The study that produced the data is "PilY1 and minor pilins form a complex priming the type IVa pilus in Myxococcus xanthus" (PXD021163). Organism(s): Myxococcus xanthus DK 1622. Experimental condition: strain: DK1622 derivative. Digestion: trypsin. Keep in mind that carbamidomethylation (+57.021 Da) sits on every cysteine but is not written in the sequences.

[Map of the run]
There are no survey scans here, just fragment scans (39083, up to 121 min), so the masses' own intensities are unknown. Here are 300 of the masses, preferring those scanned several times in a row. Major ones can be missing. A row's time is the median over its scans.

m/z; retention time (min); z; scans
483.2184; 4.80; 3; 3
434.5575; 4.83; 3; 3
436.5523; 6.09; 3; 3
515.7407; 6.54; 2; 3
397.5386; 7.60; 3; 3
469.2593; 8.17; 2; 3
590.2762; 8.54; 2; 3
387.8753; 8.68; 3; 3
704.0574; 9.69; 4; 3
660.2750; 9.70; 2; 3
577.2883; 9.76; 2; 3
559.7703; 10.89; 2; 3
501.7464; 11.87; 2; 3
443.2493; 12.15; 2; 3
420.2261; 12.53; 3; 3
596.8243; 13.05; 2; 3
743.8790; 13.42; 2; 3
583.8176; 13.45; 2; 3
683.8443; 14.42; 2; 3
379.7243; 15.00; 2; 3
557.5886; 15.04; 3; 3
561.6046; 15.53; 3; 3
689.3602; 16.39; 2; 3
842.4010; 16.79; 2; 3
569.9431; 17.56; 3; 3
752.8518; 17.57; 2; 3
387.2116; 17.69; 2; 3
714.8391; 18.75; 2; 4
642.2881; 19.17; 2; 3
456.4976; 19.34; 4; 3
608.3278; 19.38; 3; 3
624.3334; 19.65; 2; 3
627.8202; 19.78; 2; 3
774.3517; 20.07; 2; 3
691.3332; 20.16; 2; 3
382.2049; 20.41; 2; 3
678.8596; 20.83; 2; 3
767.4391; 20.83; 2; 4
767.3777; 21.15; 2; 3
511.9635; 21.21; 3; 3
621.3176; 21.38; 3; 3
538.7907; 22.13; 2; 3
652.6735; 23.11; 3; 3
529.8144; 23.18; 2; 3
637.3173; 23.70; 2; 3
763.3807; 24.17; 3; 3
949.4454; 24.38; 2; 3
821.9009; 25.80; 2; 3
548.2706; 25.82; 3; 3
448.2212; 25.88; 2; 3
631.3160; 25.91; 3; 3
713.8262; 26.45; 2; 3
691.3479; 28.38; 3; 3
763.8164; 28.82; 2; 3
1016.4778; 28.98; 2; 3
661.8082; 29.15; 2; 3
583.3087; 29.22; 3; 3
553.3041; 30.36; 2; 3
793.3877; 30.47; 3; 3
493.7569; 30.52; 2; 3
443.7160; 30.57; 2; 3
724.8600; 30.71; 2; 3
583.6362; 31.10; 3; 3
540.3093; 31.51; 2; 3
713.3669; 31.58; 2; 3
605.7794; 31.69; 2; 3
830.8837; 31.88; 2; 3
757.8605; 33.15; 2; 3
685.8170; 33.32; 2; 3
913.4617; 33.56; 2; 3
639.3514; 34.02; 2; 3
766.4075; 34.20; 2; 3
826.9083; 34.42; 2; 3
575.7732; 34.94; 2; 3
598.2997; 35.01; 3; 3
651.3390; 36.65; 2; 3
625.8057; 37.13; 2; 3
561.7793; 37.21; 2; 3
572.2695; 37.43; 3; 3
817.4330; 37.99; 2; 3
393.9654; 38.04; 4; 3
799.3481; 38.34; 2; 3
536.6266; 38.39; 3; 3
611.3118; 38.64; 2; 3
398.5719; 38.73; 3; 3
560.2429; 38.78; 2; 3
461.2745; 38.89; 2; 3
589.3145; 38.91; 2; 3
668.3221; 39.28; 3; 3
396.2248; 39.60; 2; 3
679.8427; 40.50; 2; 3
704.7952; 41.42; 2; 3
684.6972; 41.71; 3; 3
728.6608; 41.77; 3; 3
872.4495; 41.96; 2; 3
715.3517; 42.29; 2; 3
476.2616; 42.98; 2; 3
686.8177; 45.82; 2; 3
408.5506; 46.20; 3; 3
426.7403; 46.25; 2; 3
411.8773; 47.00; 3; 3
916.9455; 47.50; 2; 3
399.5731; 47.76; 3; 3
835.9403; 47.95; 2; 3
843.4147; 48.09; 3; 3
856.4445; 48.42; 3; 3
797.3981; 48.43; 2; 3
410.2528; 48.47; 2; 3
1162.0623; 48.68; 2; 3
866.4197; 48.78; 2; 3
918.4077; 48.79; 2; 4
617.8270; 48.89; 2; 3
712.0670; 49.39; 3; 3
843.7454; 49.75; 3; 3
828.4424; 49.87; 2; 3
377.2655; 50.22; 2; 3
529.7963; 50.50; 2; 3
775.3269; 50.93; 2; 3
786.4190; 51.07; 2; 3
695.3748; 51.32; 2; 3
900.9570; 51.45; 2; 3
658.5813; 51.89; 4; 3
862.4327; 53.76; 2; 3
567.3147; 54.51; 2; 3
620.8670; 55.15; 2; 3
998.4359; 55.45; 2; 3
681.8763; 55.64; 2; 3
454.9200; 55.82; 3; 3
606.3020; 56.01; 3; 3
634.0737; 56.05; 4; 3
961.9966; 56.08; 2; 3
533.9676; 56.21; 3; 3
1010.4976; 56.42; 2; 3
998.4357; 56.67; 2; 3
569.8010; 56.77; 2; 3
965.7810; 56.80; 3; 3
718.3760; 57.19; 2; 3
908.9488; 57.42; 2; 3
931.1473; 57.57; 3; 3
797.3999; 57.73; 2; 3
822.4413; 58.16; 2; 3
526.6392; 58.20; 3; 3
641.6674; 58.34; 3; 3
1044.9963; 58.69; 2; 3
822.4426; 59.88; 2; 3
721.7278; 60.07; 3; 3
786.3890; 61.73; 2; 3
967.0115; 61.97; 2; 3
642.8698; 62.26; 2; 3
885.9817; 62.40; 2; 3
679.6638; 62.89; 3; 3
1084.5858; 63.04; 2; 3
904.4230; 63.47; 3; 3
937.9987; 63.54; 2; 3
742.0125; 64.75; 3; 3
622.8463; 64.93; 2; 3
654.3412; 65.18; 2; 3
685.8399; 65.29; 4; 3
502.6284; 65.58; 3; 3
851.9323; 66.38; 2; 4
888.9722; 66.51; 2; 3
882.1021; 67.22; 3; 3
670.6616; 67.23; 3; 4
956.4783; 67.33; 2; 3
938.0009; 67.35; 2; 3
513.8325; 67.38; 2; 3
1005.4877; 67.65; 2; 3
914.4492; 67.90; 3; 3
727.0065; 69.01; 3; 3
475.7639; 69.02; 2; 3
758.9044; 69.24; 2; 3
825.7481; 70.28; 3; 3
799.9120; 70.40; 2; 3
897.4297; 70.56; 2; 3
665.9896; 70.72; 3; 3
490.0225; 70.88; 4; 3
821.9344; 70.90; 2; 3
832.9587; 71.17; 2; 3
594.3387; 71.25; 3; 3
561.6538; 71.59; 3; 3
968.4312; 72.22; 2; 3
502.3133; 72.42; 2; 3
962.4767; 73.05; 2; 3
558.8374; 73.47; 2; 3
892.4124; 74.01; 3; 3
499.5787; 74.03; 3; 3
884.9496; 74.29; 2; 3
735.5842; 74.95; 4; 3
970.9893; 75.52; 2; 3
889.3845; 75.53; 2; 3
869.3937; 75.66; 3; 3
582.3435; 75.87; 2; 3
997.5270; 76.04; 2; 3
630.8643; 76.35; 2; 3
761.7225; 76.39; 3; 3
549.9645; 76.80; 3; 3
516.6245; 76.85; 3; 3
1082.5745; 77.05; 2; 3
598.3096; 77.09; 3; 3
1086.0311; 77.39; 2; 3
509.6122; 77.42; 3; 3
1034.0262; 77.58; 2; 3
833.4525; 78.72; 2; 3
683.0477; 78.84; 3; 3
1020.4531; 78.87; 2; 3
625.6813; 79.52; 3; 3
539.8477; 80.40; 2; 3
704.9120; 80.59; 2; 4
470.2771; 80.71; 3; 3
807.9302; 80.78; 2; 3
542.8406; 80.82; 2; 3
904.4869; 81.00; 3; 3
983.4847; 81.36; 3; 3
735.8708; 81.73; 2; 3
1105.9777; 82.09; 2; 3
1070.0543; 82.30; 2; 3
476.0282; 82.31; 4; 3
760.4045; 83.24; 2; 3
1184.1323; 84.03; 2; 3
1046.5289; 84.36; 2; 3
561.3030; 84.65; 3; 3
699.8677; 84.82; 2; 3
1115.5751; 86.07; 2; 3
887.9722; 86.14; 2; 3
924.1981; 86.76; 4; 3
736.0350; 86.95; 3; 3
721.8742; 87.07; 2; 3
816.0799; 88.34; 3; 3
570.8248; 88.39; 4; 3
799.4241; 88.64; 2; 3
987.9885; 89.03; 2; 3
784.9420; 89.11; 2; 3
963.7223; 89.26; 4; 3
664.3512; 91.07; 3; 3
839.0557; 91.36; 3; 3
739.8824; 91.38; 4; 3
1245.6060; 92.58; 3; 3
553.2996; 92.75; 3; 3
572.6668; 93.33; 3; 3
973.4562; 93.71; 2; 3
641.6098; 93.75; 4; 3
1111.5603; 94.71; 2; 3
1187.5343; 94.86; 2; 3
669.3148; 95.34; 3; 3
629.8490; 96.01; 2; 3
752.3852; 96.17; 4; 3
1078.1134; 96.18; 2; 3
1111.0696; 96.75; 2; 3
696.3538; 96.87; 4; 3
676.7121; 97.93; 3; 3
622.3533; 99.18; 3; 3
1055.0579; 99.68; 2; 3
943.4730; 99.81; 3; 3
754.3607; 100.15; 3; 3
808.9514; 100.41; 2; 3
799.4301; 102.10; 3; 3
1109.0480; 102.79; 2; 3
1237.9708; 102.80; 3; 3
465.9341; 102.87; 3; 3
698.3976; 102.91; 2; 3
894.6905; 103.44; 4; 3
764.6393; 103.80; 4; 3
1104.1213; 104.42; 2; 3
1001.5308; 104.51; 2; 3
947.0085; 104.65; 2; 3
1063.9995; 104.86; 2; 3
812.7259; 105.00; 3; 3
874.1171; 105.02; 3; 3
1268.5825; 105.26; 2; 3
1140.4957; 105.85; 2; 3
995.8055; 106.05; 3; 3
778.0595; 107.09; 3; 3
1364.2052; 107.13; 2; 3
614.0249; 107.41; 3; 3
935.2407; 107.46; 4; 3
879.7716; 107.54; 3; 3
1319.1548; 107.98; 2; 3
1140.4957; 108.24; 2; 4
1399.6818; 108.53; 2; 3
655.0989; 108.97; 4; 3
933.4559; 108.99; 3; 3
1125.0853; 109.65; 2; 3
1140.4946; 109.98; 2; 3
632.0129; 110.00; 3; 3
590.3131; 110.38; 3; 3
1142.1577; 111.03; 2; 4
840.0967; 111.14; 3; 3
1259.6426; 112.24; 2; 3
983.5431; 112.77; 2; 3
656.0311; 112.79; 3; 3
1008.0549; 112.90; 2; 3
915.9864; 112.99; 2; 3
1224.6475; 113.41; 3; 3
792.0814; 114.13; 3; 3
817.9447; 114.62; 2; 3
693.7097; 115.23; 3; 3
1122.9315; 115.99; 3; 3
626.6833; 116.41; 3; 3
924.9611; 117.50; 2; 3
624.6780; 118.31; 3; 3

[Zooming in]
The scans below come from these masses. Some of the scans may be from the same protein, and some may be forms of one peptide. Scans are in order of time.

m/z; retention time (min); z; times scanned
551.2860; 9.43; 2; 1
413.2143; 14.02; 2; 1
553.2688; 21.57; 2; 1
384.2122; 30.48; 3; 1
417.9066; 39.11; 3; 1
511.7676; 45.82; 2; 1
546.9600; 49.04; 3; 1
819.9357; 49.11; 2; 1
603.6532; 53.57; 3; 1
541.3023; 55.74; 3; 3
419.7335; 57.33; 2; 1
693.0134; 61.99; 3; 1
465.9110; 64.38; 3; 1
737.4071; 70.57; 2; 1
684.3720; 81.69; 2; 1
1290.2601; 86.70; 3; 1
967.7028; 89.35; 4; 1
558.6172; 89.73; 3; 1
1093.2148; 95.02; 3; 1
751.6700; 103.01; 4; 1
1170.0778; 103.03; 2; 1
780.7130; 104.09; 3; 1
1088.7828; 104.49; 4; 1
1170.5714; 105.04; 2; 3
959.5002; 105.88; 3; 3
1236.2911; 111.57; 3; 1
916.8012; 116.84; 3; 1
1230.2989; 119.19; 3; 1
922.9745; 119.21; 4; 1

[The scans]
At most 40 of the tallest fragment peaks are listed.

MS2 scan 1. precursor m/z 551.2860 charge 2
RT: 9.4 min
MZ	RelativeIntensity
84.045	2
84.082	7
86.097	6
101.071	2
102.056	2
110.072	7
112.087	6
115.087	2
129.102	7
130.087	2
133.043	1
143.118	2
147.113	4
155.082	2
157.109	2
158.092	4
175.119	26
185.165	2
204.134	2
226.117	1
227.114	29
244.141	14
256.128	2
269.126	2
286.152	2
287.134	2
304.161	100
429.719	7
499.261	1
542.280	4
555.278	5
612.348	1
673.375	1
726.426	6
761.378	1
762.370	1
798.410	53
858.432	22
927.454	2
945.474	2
Peak assignments:
y1: 175.119
y2: 304.161
y7: 761.378
y8: 858.432
y8^2+: 429.719
b2: 244.141
b5: 499.261
b6: 612.348
b8: 798.410
b9: 927.454
y1-H2O: 157.109
y1-NH3: 158.092
y2-H2O: 286.152
y2-NH3: 287.134
b2-NH3: 227.114
p-H2O^2+: 542.280
int(PG): 155.082
int(PGT): 256.128
int(PGTLAD): 555.278
imm E-H2O: 84.045
imm L/I: 86.097
imm E: 102.056
imm R-NH3: 112.087
First choice: SRPGTLADER
Probability correct: 0.99
Protein: Peptidase, M16 (Pitrilysin) family (MXAN_1624, Q1DBU7)

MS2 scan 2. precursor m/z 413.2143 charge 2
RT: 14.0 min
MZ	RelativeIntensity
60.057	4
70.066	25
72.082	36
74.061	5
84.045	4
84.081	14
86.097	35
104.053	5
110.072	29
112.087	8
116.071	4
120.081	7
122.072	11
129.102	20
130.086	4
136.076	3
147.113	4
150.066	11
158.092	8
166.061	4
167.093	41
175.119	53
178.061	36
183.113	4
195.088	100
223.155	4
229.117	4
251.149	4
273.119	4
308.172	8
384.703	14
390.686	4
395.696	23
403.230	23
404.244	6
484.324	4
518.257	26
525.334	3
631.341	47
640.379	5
Peak assignments:
y1: 175.119
y3: 403.230
y4: 518.257
y5: 631.341
y6^2+: 384.703
b2: 195.088
b3: 308.172
y1-NH3: 158.092
y2-NH3: 273.119
a2: 167.093
int(HL-CO): 223.155
int(LD): 229.117
int(HL): 251.149
imm L/I: 86.097
imm H: 110.072
imm R-NH3: 112.087
First choice: GHLDLDR
Probability correct: 0.99
Protein: Peptide chain release factor 2 (prfB, Q1D377)

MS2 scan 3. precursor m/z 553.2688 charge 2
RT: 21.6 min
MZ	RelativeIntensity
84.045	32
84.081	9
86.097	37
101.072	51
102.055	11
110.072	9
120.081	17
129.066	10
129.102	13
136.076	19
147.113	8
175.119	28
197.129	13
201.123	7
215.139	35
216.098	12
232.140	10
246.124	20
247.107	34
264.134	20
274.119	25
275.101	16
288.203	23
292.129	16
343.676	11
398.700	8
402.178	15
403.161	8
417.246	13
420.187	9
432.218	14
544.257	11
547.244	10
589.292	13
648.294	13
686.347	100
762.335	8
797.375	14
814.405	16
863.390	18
Peak assignments:
y1: 175.119
y2: 288.203
y3: 417.246
y5: 589.292
y6: 686.347
y6^2+: 343.676
y7: 814.405
b2: 292.129
b3: 420.187
y7-NH3: 797.375
y7-H2O^2+: 398.700
b2-H2O: 274.119
b2-NH3: 275.101
b3-H2O: 402.178
b3-NH3: 403.161
a1: 101.072
a2: 264.134
p-H2O^2+: 544.257
imm E-H2O: 84.045
imm L/I: 86.097
imm E: 102.055
imm Y: 136.076
First choice: QYQPGDEIR
Probability correct: 0.99
Protein: VWFA domain-containing protein (MXAN_5665, Q1D0M0)

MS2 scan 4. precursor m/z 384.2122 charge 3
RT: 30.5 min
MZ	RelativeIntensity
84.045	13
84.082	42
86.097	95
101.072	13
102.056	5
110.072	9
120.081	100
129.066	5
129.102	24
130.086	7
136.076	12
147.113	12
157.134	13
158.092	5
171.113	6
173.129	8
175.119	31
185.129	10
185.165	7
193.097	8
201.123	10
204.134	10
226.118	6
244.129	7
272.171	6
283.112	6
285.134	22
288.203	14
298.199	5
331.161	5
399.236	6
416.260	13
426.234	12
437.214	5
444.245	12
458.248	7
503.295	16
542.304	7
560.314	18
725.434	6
Peak assignments:
y1: 175.119
y2: 288.203
y3: 416.260
y4: 503.295
y5: 560.314
b2: 244.129
b4: 444.245
y1-NH3: 158.092
y3-NH3: 399.236
y5-H2O: 542.304
b2-H2O: 226.118
b4-H2O: 426.234
int(IS-CO): 173.129
int(IS): 201.123
imm Q-NH3: 84.045
imm K-NH3: 84.082
imm L/I: 86.097
imm Q: 101.072
imm F: 120.081
First choice: KDISFGSQIR
Probability correct: 0.99
Protein: Peptide chain release factor 2 (prfB, Q1D377)

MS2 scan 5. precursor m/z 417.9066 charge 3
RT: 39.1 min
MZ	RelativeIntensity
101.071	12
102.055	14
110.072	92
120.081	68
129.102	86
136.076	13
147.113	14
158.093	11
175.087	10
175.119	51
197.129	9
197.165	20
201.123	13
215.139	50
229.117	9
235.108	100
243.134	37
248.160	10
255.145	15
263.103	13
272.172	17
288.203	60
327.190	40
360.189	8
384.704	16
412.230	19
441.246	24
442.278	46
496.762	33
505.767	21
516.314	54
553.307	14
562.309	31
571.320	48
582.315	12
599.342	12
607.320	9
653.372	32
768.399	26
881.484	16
Peak assignments:
y1: 175.119
y2: 288.203
y4: 516.314
y5: 653.372
y5^2+: 327.190
y6: 768.399
y6^2+: 384.704
y7: 881.484
y7^2+: 441.246
y8^2+: 505.767
y9^2+: 562.309
b5: 599.342
y1-NH3: 158.093
y8-H2O^2+: 496.762
y9-H2O^2+: 553.307
b5-NH3: 582.315
b6-NH3^2+: 360.189
p-NH3^3+: 412.230
int(LD-CO): 201.123
int(LE-CO): 215.139
int(LD): 229.117
int(LE): 243.134
imm E: 102.055
imm H: 110.072
First choice: KLELDHVELR
Probability correct: 0.99
Protein: VWFA domain-containing protein (MXAN_5665, Q1D0M0)

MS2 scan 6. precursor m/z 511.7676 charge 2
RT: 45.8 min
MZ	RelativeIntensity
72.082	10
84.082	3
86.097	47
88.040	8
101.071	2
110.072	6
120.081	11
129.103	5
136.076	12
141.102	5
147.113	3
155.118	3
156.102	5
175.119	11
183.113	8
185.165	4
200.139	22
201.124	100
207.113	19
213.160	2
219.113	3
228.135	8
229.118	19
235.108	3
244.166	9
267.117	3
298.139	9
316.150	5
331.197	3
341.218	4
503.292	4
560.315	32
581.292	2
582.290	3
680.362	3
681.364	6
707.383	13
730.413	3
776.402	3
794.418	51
Relative to scan 4, the neutral mass is about 128.09 Da lighter. Shared peaks include scan 4's y1, y4 and y5. Moved by the same mass: scan 4's b4 to 316.150 (b3 here).
Peak assignments:
y1: 175.119
y4: 503.292
y5: 560.315
y6: 707.383
y7: 794.418
b2: 229.118
b3: 316.150
y7-H2O: 776.402
b3-H2O: 298.139
a1: 88.040
a2: 201.124
int(SF-CO): 207.113
int(SF): 235.108
imm L/I: 86.097
imm Q: 101.071
imm F: 120.081
First choice: DISFGSQIR
Probability correct: 0.99
Protein: Peptide chain release factor 2 (prfB, Q1D377)
Likely also present: NLLVSYSPK (2+, m/z 510.79): y1 147.113, b2 228.135, y2 244.166, y3 331.197, b3 341.218, y5 581.292, y6 680.362

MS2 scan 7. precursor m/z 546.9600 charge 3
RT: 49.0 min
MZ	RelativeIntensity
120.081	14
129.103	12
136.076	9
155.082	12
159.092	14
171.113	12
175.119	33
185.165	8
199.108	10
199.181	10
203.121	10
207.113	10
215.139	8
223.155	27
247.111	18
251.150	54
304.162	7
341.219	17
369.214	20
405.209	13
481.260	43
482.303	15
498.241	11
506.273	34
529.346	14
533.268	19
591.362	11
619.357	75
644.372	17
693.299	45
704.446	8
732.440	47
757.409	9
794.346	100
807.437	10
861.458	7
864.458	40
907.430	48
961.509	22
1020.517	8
Peak assignments:
y1: 175.119
y2: 304.162
y3: 405.209
y4: 533.268
y5: 693.299
y6: 794.346
y7: 907.430
y8: 1020.517
b2: 251.150
b5: 506.273
b6: 619.357
b7: 732.440
a2: 223.155
a6: 591.362
a7: 704.446
int(GI): 171.113
int(PT): 199.108
int(IT): 215.139
int(LPTG): 369.214
First choice: HLPTGIIITCQTER
Probability correct: 0.99
Protein: Peptide chain release factor 2 (prfB, Q1D377)

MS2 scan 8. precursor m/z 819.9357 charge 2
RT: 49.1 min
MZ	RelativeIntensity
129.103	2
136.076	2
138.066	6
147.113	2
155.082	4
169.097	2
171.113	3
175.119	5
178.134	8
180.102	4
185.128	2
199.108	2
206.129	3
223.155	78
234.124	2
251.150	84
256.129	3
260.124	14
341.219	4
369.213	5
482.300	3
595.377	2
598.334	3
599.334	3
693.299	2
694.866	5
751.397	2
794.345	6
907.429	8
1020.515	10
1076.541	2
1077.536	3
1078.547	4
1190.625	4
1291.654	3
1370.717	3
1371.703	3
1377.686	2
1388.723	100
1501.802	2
Same neutral mass as scan 7, in a different charge state and at about the same time. The peaks in common include scan 7's b2, y1, y5, y6, y7 and y8.
Peak assignments:
y1: 175.119
y5: 693.299
y6: 794.345
y7: 907.429
y8: 1020.515
y10: 1190.625
y12: 1388.723
y12^2+: 694.866
y13: 1501.802
b2: 251.150
y12-H2O: 1370.717
y12-NH3: 1371.703
a2: 223.155
int(GI): 171.113
int(PT): 199.108
int(PTG): 256.129
int(LPTG): 369.213
int(PTGII): 482.300
First choice: HLPTGIIITCQTER
Probability correct: 0.99
Protein: Peptide chain release factor 2 (prfB, Q1D377)

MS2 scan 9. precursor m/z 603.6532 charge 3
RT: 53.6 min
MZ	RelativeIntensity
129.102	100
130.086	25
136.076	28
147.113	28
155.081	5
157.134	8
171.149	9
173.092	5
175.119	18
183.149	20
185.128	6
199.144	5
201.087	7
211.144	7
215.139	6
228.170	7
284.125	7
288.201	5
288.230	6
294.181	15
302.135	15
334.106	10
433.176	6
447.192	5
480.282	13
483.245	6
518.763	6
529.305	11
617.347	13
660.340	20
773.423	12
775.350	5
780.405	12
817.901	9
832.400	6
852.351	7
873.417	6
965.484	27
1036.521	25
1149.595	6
Peak assignments:
y1: 147.113
y2: 294.181
y4: 480.282
y5: 617.347
y6: 780.405
y8: 965.484
y8^2+: 483.245
y9: 1036.521
y9^2+: 518.763
y10: 1149.595
b2: 228.170
b6: 660.340
b7: 773.423
y1-H2O: 129.102
y1-NH3: 130.086
b2-NH3: 211.144
int(LA-CO): 157.134
int(VV-CO): 171.149
int(LA): 185.128
int(VV): 199.144
int(VSD-H2O): 284.125
int(VSD): 302.135
int(SDM): 334.106
int(VSDM): 433.176
int(SDML): 447.192
imm Y: 136.076
First choice: KVVSDMLAGQYHSVFK
Probability correct: 0.99
Protein: VWFA domain-containing protein (MXAN_5665, Q1D0M0)

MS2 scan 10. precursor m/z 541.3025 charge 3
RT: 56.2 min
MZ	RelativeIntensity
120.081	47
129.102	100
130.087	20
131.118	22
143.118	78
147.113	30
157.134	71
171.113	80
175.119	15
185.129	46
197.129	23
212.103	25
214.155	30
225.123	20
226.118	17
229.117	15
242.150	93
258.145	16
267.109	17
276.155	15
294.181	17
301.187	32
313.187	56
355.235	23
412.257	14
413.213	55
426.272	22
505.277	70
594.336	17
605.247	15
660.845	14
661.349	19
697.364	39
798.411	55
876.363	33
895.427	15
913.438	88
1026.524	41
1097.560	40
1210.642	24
Peak assignments:
y1: 147.113
y2: 276.155
y3: 413.213
y6: 697.364
y7: 798.411
y8: 913.438
y9: 1026.524
y10: 1097.560
y11: 1210.642
b2: 171.113
b4: 412.257
y1-H2O: 129.102
y1-NH3: 130.087
y2-H2O: 258.145
y8-H2O: 895.427
y12-H2O^2+: 660.845
a2: 143.118
int(AI-CO): 157.134
int(AI): 185.129
int(IQ-CO): 214.155
int(ID): 229.117
int(IQ): 242.150
int(HE): 267.109
int(AIQ): 313.187
int(IQL): 355.235
int(AIQL): 426.272
y12-H2O^2+ isotope: 661.349
First choice: VAIQLAIDTGNIHEK
Probability correct: 0.99
Protein: Peptidase, M16 (Pitrilysin) family (MXAN_1624, Q1DBU7)

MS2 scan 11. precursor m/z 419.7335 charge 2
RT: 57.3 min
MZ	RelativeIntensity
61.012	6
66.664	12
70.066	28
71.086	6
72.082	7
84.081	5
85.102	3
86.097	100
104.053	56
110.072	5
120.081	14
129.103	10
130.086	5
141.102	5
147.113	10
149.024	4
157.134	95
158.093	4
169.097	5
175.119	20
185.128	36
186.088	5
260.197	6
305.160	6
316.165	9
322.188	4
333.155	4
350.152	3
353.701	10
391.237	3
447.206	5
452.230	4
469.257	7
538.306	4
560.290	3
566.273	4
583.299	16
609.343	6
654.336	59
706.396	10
Peak assignments:
y1: 175.119
y2: 322.188
y3: 469.257
y4: 583.299
y5: 654.336
b2: 185.128
y1-NH3: 158.093
y2-NH3: 305.160
y3-NH3: 452.230
y4-NH3: 566.273
a2: 157.134
int(AN): 186.088
int(ANF): 333.155
imm L/I: 86.097
imm F: 120.081
First choice: ALANFFR
Probability correct: 0.99
Protein: VWFA domain-containing protein (MXAN_5665, Q1D0M0)
Likely also present: MPAFMLK (2+, m/z 419.22): y1 147.113, y2 260.197, y3 391.237, b4 447.206, y4 538.306, y5 609.343, y6 706.396

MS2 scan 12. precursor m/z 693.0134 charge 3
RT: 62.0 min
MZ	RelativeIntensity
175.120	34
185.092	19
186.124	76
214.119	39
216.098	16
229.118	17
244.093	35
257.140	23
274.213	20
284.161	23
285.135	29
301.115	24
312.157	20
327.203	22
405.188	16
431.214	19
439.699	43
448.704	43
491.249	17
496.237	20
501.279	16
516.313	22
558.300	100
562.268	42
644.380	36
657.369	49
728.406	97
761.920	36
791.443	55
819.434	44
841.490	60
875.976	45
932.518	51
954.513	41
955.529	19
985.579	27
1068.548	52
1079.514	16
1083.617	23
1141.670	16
Peak assignments:
y1: 175.120
y4: 516.313
y5: 644.380
y6: 791.443
y7: 954.513
y8: 1068.548
b2: 285.135
b7^2+: 405.188
b8^2+: 448.704
b10^2+: 562.268
b8-H2O^2+: 439.699
a2: 257.140
First choice: HFQTHTGSINYFQEVLR
Probability correct: 0.99
Protein: Uncharacterized protein (MXAN_0790, Q1DE70)

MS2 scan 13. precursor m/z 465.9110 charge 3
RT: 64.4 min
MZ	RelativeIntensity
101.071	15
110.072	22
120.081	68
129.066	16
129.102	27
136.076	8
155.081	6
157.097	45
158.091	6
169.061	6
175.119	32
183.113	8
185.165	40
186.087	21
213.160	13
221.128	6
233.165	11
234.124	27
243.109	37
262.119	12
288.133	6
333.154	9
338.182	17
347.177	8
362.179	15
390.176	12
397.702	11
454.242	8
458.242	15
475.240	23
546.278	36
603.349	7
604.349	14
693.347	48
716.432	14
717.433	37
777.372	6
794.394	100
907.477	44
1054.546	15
Peak assignments:
y1: 175.119
y2: 338.182
y3: 475.240
y4: 546.278
y5: 693.347
y5^2+: 347.177
y6: 794.394
y6^2+: 397.702
y7: 907.477
y7^2+: 454.242
y8: 1054.546
b2: 157.097
y1-NH3: 158.091
y6-NH3: 777.372
a2: 129.102
int(GA-CO): 101.071
int(GA): 129.066
int(AN): 186.087
int(NF-CO): 234.124
int(GAN): 243.109
int(NF): 262.119
int(ANF): 333.154
int(GANF): 390.176
imm H: 110.072
imm F: 120.081
imm Y: 136.076
First choice: VGANFLTFAHYR
Probability correct: 0.99
Protein: RNA polymerase sigma factor, FliA/WhiG/SigD family (MXAN_2437, Q1D9L6)

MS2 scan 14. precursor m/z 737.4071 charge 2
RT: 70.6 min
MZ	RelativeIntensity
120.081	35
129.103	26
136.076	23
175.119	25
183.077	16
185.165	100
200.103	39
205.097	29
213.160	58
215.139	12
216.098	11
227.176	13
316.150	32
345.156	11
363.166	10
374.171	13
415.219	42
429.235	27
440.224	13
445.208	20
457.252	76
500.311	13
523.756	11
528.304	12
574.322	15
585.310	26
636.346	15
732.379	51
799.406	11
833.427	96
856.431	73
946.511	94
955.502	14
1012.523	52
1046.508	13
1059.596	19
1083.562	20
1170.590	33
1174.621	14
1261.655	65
Peak assignments:
y1: 175.119
y4: 457.252
y5: 585.310
y6: 732.379
y7: 833.427
y8: 946.511
y9: 1059.596
y10: 1174.621
y11: 1261.655
b2: 213.160
b4: 415.219
b5: 528.304
y4-NH3: 440.224
a2: 185.165
a5: 500.311
int(LT): 215.139
int(IL): 227.176
int(SDI): 316.150
int(SDIL): 429.235
imm F: 120.081
First choice: LVSDILTFQPQGR
Probability correct: 0.99
Protein: VWFA domain-containing protein (MXAN_5665, Q1D0M0)
Likely also present: FGVSAGVGYSFGAVR (2+, m/z 737.38): b2 205.097, y6 636.346, y7 799.406, y8 856.431, y9 955.502, y10 1012.523, y11 1083.562, y12 1170.590

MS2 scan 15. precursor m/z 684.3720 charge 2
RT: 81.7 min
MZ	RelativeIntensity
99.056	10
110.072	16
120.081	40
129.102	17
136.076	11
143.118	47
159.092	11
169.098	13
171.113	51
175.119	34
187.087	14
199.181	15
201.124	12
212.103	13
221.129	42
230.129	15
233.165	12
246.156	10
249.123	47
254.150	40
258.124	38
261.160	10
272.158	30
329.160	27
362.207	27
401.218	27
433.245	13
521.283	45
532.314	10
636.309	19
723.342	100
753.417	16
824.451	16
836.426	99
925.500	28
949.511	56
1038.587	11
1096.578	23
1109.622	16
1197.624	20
Peak assignments:
y1: 175.119
y2: 246.156
y4: 521.283
y5: 636.309
y6: 723.342
y7: 836.426
y8: 949.511
y9: 1096.578
y10: 1197.624
b2: 171.113
b3: 272.158
b5: 532.314
b3-H2O: 254.150
b4-H2O: 401.218
a2: 143.118
int(VT): 201.124
int(TF-CO): 221.129
int(FL-CO): 233.165
int(TF): 249.123
int(FL): 261.160
int(TFL): 362.207
imm F: 120.081
First choice: AVTFLISDFQAR
Probability correct: 0.99
Protein: VWFA domain-containing protein (MXAN_5665, Q1D0M0)

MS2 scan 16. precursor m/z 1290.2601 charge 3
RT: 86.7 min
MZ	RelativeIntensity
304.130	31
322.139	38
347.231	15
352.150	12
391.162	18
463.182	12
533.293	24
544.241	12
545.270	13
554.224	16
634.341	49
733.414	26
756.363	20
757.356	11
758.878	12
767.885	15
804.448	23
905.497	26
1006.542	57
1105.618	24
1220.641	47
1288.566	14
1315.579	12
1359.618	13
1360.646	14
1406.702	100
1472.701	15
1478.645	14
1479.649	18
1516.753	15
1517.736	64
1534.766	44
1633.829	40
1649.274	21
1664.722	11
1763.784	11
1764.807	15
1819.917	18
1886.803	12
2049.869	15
Peak assignments:
y3: 347.231
y5: 533.293
y6: 634.341
y7: 733.414
y8: 804.448
y9: 905.497
y10: 1006.542
y11: 1105.618
y12: 1220.641
y14: 1406.702
y15: 1534.766
y15^2+: 767.885
y16: 1633.829
y17: 1819.917
y30^2+: 1649.274
b3: 322.139
b17: 1886.803
b18: 2049.869
y15-H2O: 1516.753
y15-NH3: 1517.736
y15-H2O^2+: 758.878
b3-H2O: 304.130
b5-H2O: 554.224
int(TYS): 352.150
int(PYSD): 463.182
First choice: GYTYSPYSDVSTHLEDAYWVQN(+0.98)ADVTTAVTGESLK
Probability correct: 0.85
Other possibilities: other (0.15)
Protein: Peptidase, M16 (Pitrilysin) family (MXAN_1624, Q1DBU7)

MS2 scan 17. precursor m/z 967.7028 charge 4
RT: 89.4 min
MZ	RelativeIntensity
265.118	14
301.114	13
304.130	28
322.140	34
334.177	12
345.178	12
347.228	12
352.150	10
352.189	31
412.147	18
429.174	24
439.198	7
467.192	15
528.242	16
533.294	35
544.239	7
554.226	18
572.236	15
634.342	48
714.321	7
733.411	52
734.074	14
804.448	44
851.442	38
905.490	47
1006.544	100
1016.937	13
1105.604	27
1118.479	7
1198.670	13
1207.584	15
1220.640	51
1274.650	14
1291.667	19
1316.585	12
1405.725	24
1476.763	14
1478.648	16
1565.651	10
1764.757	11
Against scan 16, the neutral mass is about 0.98 Da lighter. The peaks in common include that scan's y5, y6, y7, y8, y9, y10, y11 and y12. Moved by the same mass: that scan's y14 to 1405.725.
Peak assignments:
y3: 347.228
y5: 533.294
y6: 634.342
y7: 733.411
y8: 804.448
y9: 905.490
y10: 1006.544
y11: 1105.604
y12: 1220.640
y13: 1291.667
y14: 1405.725
b3: 322.140
b5: 572.236
b19^2+: 1118.479
y13-NH3: 1274.650
b3-H2O: 304.130
b4-H2O: 467.192
b5-H2O: 554.226
a5: 544.239
int(YT): 265.118
int(NAD): 301.114
int(TYS): 352.150
int(QNAD): 429.174
First choice: GYTYSPYSDVSTHLEDAYWVQNADVTTAVTGESLK
Probability correct: 0.90
Protein: Peptidase, M16 (Pitrilysin) family (MXAN_1624, Q1DBU7)

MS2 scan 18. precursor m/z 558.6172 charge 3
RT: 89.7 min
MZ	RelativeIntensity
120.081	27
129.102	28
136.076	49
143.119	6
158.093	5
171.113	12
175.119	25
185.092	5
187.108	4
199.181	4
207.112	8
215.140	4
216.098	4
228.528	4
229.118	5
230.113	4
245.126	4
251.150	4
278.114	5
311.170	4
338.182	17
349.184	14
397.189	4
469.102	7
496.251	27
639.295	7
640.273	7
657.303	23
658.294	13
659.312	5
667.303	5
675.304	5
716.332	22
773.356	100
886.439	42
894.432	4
Peak assignments:
y1: 175.119
y3: 349.184
y4: 496.251
y5: 659.312
y6: 716.332
y7: 773.356
y8: 886.439
b2: 230.113
b6: 675.304
y1-NH3: 158.093
y2-NH3: 245.126
b3-H2O: 311.170
b6-H2O: 657.303
b6-NH3: 658.294
int(LG-CO): 143.119
int(LG): 171.113
int(TL): 215.140
int(NT): 216.098
int(GGY): 278.114
imm F: 120.081
imm Y: 136.076
First choice: QTVMNTLLGGYFSSR
Probability correct: 0.99
Protein: Peptidase, M16 (Pitrilysin) family (MXAN_1624, Q1DBU7)

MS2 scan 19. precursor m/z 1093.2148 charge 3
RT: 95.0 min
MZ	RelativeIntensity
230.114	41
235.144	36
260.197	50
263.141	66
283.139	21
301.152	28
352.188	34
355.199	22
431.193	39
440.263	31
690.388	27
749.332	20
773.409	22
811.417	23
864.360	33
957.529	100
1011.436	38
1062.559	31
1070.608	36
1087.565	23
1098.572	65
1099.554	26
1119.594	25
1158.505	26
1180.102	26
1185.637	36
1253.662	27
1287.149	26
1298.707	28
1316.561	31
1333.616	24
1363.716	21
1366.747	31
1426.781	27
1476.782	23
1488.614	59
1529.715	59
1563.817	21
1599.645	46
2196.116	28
Peak assignments:
y2: 260.197
y8: 957.529
y9: 1070.608
y10: 1185.637
y12: 1426.781
y19: 2196.116
y19^2+: 1098.572
y20^2+: 1180.102
y22^2+: 1287.149
b2: 230.114
b3: 301.152
b3-H2O: 283.139
b4-NH3: 431.193
int(VY-CO): 235.144
int(VY): 263.141
int(PEK): 355.199
First choice: QTAFASVDVYPEVDDTIQIDIPEKDIDLK
Probability correct: 0.90
Protein: Peptide chain release factor 2 (prfB, Q1D377)

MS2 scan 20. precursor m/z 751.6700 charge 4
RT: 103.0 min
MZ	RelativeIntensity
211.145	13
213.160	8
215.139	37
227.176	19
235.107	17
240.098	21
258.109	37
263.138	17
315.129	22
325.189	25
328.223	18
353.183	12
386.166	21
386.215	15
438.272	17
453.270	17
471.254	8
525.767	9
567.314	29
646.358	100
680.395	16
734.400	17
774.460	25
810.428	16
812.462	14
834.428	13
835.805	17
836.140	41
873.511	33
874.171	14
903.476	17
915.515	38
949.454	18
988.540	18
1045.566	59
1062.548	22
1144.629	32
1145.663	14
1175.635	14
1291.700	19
Peak assignments:
y6: 646.358
y7: 774.460
y8: 873.511
y9: 988.540
y10: 1045.566
y11: 1144.629
y12: 1291.700
y15^2+: 810.428
y17^2+: 915.515
y23^3+: 835.805
b3: 258.109
b4: 386.166
b3-H2O: 240.098
int(PI): 211.145
int(TL): 215.139
int(AY): 235.107
int(YV): 263.138
int(GEQ): 315.129
y23^3+ isotope: 836.140
First choice: AGEQLAYVTLKPISQLFVGDVKPPSFAK
Probability correct: 0.90
Protein: Uncharacterized protein (MXAN_0790, Q1DE70)

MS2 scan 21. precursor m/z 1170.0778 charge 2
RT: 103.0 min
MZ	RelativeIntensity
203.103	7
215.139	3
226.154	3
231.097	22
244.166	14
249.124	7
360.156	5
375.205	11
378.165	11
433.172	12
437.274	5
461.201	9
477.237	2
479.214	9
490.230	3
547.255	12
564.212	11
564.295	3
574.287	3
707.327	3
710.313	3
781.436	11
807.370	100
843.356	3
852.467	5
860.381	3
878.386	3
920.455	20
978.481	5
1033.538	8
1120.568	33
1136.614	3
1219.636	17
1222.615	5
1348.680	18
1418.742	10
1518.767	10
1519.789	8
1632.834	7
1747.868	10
Peak assignments:
y2: 244.166
y3: 375.205
y4: 490.230
y5: 547.255
y6: 710.313
y7: 807.370
y8: 920.455
y9: 1033.538
y10: 1120.568
y11: 1219.636
y12: 1348.680
y14: 1518.767
y15: 1632.834
y16: 1747.868
b2: 231.097
b3: 378.165
b4: 479.214
b6: 707.327
b8: 878.386
y2-H2O: 226.154
b3-H2O: 360.156
b4-H2O: 461.201
b5-H2O: 574.287
b8-H2O: 860.381
a2: 203.103
int(TL): 215.139
int(FT): 249.124
int(PYGD): 433.172
int(FTLD): 477.237
int(PYGDM): 564.212
First choice: TEFTLDNGLEVSLLPYGDMPK
Probability correct: 0.99
Protein: Peptidase, M16 (Pitrilysin) family (MXAN_1624, Q1DBU7)

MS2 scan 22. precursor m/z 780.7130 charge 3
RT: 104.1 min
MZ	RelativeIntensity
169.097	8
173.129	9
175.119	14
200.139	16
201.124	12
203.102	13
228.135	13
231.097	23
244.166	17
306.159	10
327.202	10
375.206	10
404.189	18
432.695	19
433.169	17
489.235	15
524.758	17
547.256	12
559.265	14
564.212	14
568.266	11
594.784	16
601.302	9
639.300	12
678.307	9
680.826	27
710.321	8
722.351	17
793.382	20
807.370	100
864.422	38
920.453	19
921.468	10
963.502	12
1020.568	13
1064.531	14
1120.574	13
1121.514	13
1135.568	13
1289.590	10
Relative to scan 21, the neutral mass is about 0.98 Da heavier. The peaks in common include scan 21's b2, y2, y3, y5, y6, y7, y8 and y10.
Peak assignments:
y2: 244.166
y3: 375.206
y5: 547.256
y6: 710.321
y7: 807.370
y7^2+: 404.189
y8: 920.453
y10: 1120.574
b2: 231.097
b10: 1121.514
b12-H2O: 1289.590
a2: 203.102
int(PYGD): 433.169
int(PYGDM): 564.212
First choice: TEFTLDN(+0.98)GLEVSLLPYGDMPK
Probability correct: 0.80
Other possibilities: other (0.20)
Protein: Peptidase, M16 (Pitrilysin) family (MXAN_1624, Q1DBU7), if the peptide is right

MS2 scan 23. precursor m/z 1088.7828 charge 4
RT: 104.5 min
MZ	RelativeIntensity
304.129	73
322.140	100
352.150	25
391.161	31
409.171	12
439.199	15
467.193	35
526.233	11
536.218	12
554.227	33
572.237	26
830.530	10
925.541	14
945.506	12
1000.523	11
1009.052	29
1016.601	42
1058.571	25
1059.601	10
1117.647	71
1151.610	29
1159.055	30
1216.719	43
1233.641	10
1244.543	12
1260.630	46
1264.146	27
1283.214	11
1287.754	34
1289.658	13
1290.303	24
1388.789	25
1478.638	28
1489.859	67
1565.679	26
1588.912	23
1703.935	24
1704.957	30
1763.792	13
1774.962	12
Peak assignments:
y7: 830.530
y9: 1016.601
y10: 1117.647
y11: 1216.719
y12: 1287.754
y13: 1388.789
y14: 1489.859
y15: 1588.912
y16: 1703.935
y17: 1774.962
y19^2+: 1009.052
y20^2+: 1058.571
y21^2+: 1151.610
y34^3+: 1260.630
y35^3+: 1289.658
b3: 322.140
b5: 572.237
y19-NH3^2+: 1000.523
b3-H2O: 304.129
b4-H2O: 467.193
b5-H2O: 554.227
int(TYS): 352.150
int(DAYW): 536.218
First choice: GYTYSPYSDVSTHLEDAYWVQNADVTTAVTGESLKEILK as its M+1 isotope
Probability correct: 0.90
Protein: Peptidase, M16 (Pitrilysin) family (MXAN_1624, Q1DBU7)

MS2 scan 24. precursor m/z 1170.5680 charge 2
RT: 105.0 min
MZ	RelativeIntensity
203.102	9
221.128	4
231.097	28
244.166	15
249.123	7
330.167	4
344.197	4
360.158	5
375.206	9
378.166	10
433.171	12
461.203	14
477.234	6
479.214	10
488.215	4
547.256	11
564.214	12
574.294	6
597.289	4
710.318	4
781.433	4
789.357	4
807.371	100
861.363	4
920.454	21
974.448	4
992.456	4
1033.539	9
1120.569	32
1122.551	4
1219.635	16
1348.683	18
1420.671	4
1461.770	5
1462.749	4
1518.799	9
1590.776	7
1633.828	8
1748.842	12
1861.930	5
Compared with scan 21, this peptide measures about 0.98 Da heavier. Shared peaks include scan 21's y6, y7, y8, y9, y10, y11, y12 and y14. Moved by the same mass: that scan's y15 to 1633.828, y16 to 1748.842.
Peak assignments:
y2: 244.166
y3: 375.206
y5: 547.256
y6: 710.318
y7: 807.371
y8: 920.454
y9: 1033.539
y10: 1120.569
y11: 1219.635
y12: 1348.683
y13: 1461.770
y14: 1518.799
y15: 1633.828
y16: 1748.842
y17: 1861.930
b2: 231.097
b3: 378.166
b4: 479.214
b9: 992.456
b13: 1420.671
y7-H2O: 789.357
b3-H2O: 360.158
b4-H2O: 461.203
b5-H2O: 574.294
b8-H2O: 861.363
b9-H2O: 974.448
a2: 203.102
int(FT-CO): 221.128
int(FT): 249.123
int(TLD): 330.167
int(PYGD): 433.171
int(FTLD): 477.234
int(PYGDM): 564.214
First choice: TEFTLDN(+0.98)GLEVSLLPYGDMPK
Probability correct: 0.98
Protein: Peptidase, M16 (Pitrilysin) family (MXAN_1624, Q1DBU7)

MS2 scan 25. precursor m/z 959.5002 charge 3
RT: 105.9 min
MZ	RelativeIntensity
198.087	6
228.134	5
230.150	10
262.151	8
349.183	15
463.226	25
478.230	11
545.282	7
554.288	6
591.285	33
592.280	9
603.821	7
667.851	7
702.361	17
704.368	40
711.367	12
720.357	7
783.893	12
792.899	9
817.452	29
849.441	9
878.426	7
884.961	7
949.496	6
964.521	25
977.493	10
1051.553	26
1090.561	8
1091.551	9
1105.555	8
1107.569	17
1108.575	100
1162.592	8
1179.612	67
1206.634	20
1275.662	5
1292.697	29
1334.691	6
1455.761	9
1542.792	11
Peak assignments:
y2: 262.151
y3: 349.183
y4: 463.226
y5: 591.285
y6: 704.368
y7: 817.452
y8: 964.521
y9: 1051.553
y10: 1108.575
y11: 1179.612
y12: 1292.697
y13: 1455.761
y14: 1542.792
b2: 230.150
b9: 949.496
b11: 1107.569
b11^2+: 554.288
b12: 1206.634
b12^2+: 603.821
b13: 1334.691
b13^2+: 667.851
b14^2+: 711.367
b15^2+: 792.899
b16^2+: 849.441
b17^2+: 884.961
y10-NH3: 1091.551
y11-NH3: 1162.592
b11-H2O^2+: 545.282
b14-H2O^2+: 702.361
b15-H2O^2+: 783.893
int(VQ): 228.134
int(VQSY): 478.230
First choice: KTPPPADELSAVQSYLAGSFLLQNSSR
Probability correct: 0.99
Protein: Peptidase, M16 (Pitrilysin) family (MXAN_1624, Q1DBU7)

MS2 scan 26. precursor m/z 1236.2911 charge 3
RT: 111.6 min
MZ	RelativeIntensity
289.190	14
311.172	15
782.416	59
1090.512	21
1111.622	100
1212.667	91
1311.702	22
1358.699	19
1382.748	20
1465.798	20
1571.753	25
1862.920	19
Peak assignments:
y3: 289.190
y10: 1111.622
y11: 1212.667
y12: 1311.702
y13: 1382.748
b7: 782.416
b16: 1862.920
First choice: FVDLHGLPDSYLQN(+0.98)YVQSVM(+15.99)AVTPEQVQQLAAK as its M+1 isotope
Probability correct: 0.30
Other possibilities: FVDLHGLPDSYLQNYVQSVM(+15.99)AVTPEQVQQLAAK as its M+2 isotope (0.20); FVDLHGLPDSYLQ(+0.98)NYVQSVM(+15.99)AVTPEQVQQLAAK as its M+1 isotope (0.05); other (0.45)
Either deamidation, or the instrument picked a heavier isotope.
Protein: Peptidase, M16 (Pitrilysin) family (MXAN_1624, Q1DBU7), if the peptide is right

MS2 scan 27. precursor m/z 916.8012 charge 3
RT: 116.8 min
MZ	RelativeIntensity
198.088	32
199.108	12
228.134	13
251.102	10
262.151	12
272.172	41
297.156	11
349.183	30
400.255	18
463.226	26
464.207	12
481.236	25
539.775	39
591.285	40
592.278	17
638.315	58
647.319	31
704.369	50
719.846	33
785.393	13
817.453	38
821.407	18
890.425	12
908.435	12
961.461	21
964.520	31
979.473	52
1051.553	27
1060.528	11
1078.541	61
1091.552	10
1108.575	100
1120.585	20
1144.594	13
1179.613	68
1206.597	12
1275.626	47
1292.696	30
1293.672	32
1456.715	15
Compared with scan 25, this peptide measures about 128.10 Da lighter. Recurring here: that scan's y5, y6, y7, y8, y9, y10, y11 and y12. Shifted by that mass: that scan's b9 to 821.407 (b8 here), b11 to 979.473 (b10 here), b12 to 1078.541 (b11 here), b13 to 1206.597 (b12 here).
Peak assignments:
y2: 262.151
y3: 349.183
y4: 463.226
y5: 591.285
y6: 704.369
y7: 817.453
y8: 964.520
y9: 1051.553
y10: 1108.575
y11: 1179.613
y12: 1292.696
b2: 199.108
b8: 821.407
b9: 908.435
b10: 979.473
b11: 1078.541
b12: 1206.597
y10-NH3: 1091.552
b9-H2O: 890.425
b10-H2O: 961.461
b11-H2O: 1060.528
int(VQ): 228.134
int(SY): 251.102
First choice: TPPPADELSAVQSYLAGSFLLQNSSR
Probability correct: 0.98
Protein: Peptidase, M16 (Pitrilysin) family (MXAN_1624, Q1DBU7)

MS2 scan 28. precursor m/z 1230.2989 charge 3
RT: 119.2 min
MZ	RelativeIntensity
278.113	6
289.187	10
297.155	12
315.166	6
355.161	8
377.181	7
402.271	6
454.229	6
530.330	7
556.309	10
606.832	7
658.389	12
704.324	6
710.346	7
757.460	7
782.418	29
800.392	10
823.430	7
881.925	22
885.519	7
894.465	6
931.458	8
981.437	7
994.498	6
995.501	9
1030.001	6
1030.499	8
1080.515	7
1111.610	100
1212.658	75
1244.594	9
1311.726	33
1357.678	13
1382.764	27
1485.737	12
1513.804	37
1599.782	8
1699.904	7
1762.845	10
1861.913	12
Peak assignments:
y3: 289.187
y4: 402.271
y5: 530.330
y6: 658.389
y7: 757.460
y8: 885.519
y10: 1111.610
y10^2+: 556.309
y11: 1212.658
y11^2+: 606.832
y12: 1311.726
y13: 1382.764
y14: 1513.804
y16: 1699.904
b7: 782.418
b9: 994.498
b11: 1244.594
b12: 1357.678
b13: 1485.737
b14: 1599.782
b14^2+: 800.392
b15: 1762.845
b15^2+: 881.925
b16: 1861.913
b16^2+: 931.458
b18-H2O^2+: 1030.001
b18-NH3^2+: 1030.499
int(NY): 278.113
int(VQS-H2O): 297.155
int(VQS): 315.166
int(PEQ): 355.161
int(NYV): 377.181
int(PEQV): 454.229
int(PDSYLQ): 704.324
int(PEQVQQ): 710.346
First choice: FVDLHGLPDSYLQNYVQSVMAVTPEQVQQLAAK
Probability correct: 0.99
Protein: Peptidase, M16 (Pitrilysin) family (MXAN_1624, Q1DBU7)

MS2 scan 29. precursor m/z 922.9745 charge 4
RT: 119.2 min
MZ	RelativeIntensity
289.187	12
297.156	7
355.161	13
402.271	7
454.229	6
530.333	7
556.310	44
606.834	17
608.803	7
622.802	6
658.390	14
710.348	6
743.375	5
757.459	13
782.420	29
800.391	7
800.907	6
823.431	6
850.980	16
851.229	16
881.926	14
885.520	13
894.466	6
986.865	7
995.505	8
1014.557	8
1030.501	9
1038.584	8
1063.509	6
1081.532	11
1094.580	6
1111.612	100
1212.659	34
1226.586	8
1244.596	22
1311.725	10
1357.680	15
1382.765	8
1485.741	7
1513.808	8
Same neutral mass as scan 28, in a different charge state and at about the same time. The peaks in common include scan 28's y8, y10, y10^2+, y11, y11^2+, y12, y13 and y14.
Peak assignments:
y3: 289.187
y4: 402.271
y5: 530.333
y6: 658.390
y7: 757.459
y8: 885.520
y9: 1014.557
y10: 1111.612
y10^2+: 556.310
y11: 1212.659
y11^2+: 606.834
y12: 1311.725
y13: 1382.765
y14: 1513.808
b7: 782.420
b10: 1081.532
b11: 1244.596
b11^2+: 622.802
b12: 1357.680
b13: 1485.741
b13^2+: 743.375
b14^2+: 800.391
b15^2+: 881.926
y10-NH3: 1094.580
b11-H2O: 1226.586
b18-NH3^2+: 1030.501
int(PEQ): 355.161
int(PEQV): 454.229
int(PEQVQQ): 710.348
First choice: FVDLHGLPDSYLQNYVQSVMAVTPEQVQQLAAK
Probability correct: 0.99
Protein: Peptidase, M16 (Pitrilysin) family (MXAN_1624, Q1DBU7)

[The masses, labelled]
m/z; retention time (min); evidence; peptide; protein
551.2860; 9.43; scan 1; SRPGTLADER; Peptidase, M16 (Pitrilysin) family (Q1DBU7)
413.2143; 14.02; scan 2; GHLDLDR; prfB
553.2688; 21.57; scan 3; QYQPGDEIR; VWFA domain-containing protein (Q1D0M0)
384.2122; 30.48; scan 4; KDISFGSQIR; prfB
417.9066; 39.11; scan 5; KLELDHVELR; VWFA domain-containing protein (Q1D0M0)
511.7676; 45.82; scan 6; DISFGSQIR; prfB
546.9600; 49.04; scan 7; HLPTGIIITCQTER; prfB
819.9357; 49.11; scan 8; HLPTGIIITCQTER; prfB
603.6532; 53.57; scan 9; KVVSDMLAGQYHSVFK; VWFA domain-containing protein (Q1D0M0)
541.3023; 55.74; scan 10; VAIQLAIDTGNIHEK; Peptidase, M16 (Pitrilysin) family (Q1DBU7)
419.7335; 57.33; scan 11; ALANFFR; VWFA domain-containing protein (Q1D0M0)
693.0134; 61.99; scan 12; HFQTHTGSINYFQEVLR; Uncharacterized protein (Q1DE70)
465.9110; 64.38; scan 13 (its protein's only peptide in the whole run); VGANFLTFAHYR; RNA polymerase sigma factor, FliA/WhiG/SigD family (Q1D9L6) (rests on one peptide)
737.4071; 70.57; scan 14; LVSDILTFQPQGR; VWFA domain-containing protein (Q1D0M0)
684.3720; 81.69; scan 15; AVTFLISDFQAR; VWFA domain-containing protein (Q1D0M0)
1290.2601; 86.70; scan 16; GYTYSPYSDVSTHLEDAYWVQN(+0.98)ADVTTAVTGESLK; Peptidase, M16 (Pitrilysin) family (Q1DBU7)
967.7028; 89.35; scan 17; GYTYSPYSDVSTHLEDAYWVQNADVTTAVTGESLK; Peptidase, M16 (Pitrilysin) family (Q1DBU7)
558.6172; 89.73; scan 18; QTVMNTLLGGYFSSR; Peptidase, M16 (Pitrilysin) family (Q1DBU7)
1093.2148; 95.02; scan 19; QTAFASVDVYPEVDDTIQIDIPEKDIDLK; prfB
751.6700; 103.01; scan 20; AGEQLAYVTLKPISQLFVGDVKPPSFAK; Uncharacterized protein (Q1DE70)
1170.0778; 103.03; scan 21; TEFTLDNGLEVSLLPYGDMPK; Peptidase, M16 (Pitrilysin) family (Q1DBU7)
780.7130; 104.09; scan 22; TEFTLDN(+0.98)GLEVSLLPYGDMPK (uncertain); Peptidase, M16 (Pitrilysin) family (Q1DBU7), if the peptide is right
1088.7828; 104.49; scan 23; GYTYSPYSDVSTHLEDAYWVQNADVTTAVTGESLKEILK as its M+1 isotope; Peptidase, M16 (Pitrilysin) family (Q1DBU7)
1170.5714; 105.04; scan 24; TEFTLDN(+0.98)GLEVSLLPYGDMPK; Peptidase, M16 (Pitrilysin) family (Q1DBU7)
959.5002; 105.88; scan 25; KTPPPADELSAVQSYLAGSFLLQNSSR; Peptidase, M16 (Pitrilysin) family (Q1DBU7)
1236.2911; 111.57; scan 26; FVDLHGLPDSYLQN(+0.98)YVQSVM(+15.99)AVTPEQVQQLAAK as its M+1 isotope (only a guess); Peptidase, M16 (Pitrilysin) family (Q1DBU7), if the peptide is right
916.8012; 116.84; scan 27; TPPPADELSAVQSYLAGSFLLQNSSR; Peptidase, M16 (Pitrilysin) family (Q1DBU7)
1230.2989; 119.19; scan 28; FVDLHGLPDSYLQNYVQSVMAVTPEQVQQLAAK; Peptidase, M16 (Pitrilysin) family (Q1DBU7)
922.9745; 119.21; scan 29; FVDLHGLPDSYLQNYVQSVMAVTPEQVQQLAAK; Peptidase, M16 (Pitrilysin) family (Q1DBU7)

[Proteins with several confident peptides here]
- Scans 1, 10, 16, 17, 18, 21, 23, 24, 25, 27, 28 and 29: 9 peptides of Peptidase, M16 (Pitrilysin) family (MXAN_1624, Q1DBU7). These scans cover residues 54-89, 183-192, 307-321, 331-369, 376-402 and 411-443 of its 473 residues. Scans 22 and 26 may belong here too.
- Scans 2, 4, 6, 7, 8 and 19: 5 peptides of Peptide chain release factor 2 (prfB, Q1D377). These scans cover residues 21-27, 212-240, 263-276 and 313-322 of its 373 residues.
- Scans 3, 5, 9, 11, 14 and 15: 6 peptides of VWFA domain-containing protein (MXAN_5665, Q1D0M0). These scans cover residues 19-34, 45-53, 145-157, 176-187, 262-271 and 279-285 of its 293 residues.
- Scans 12 and 20: 2 peptides of Uncharacterized protein (MXAN_0790, Q1DE70). These scans cover residues 95-122 and 209-225 of its 230 residues.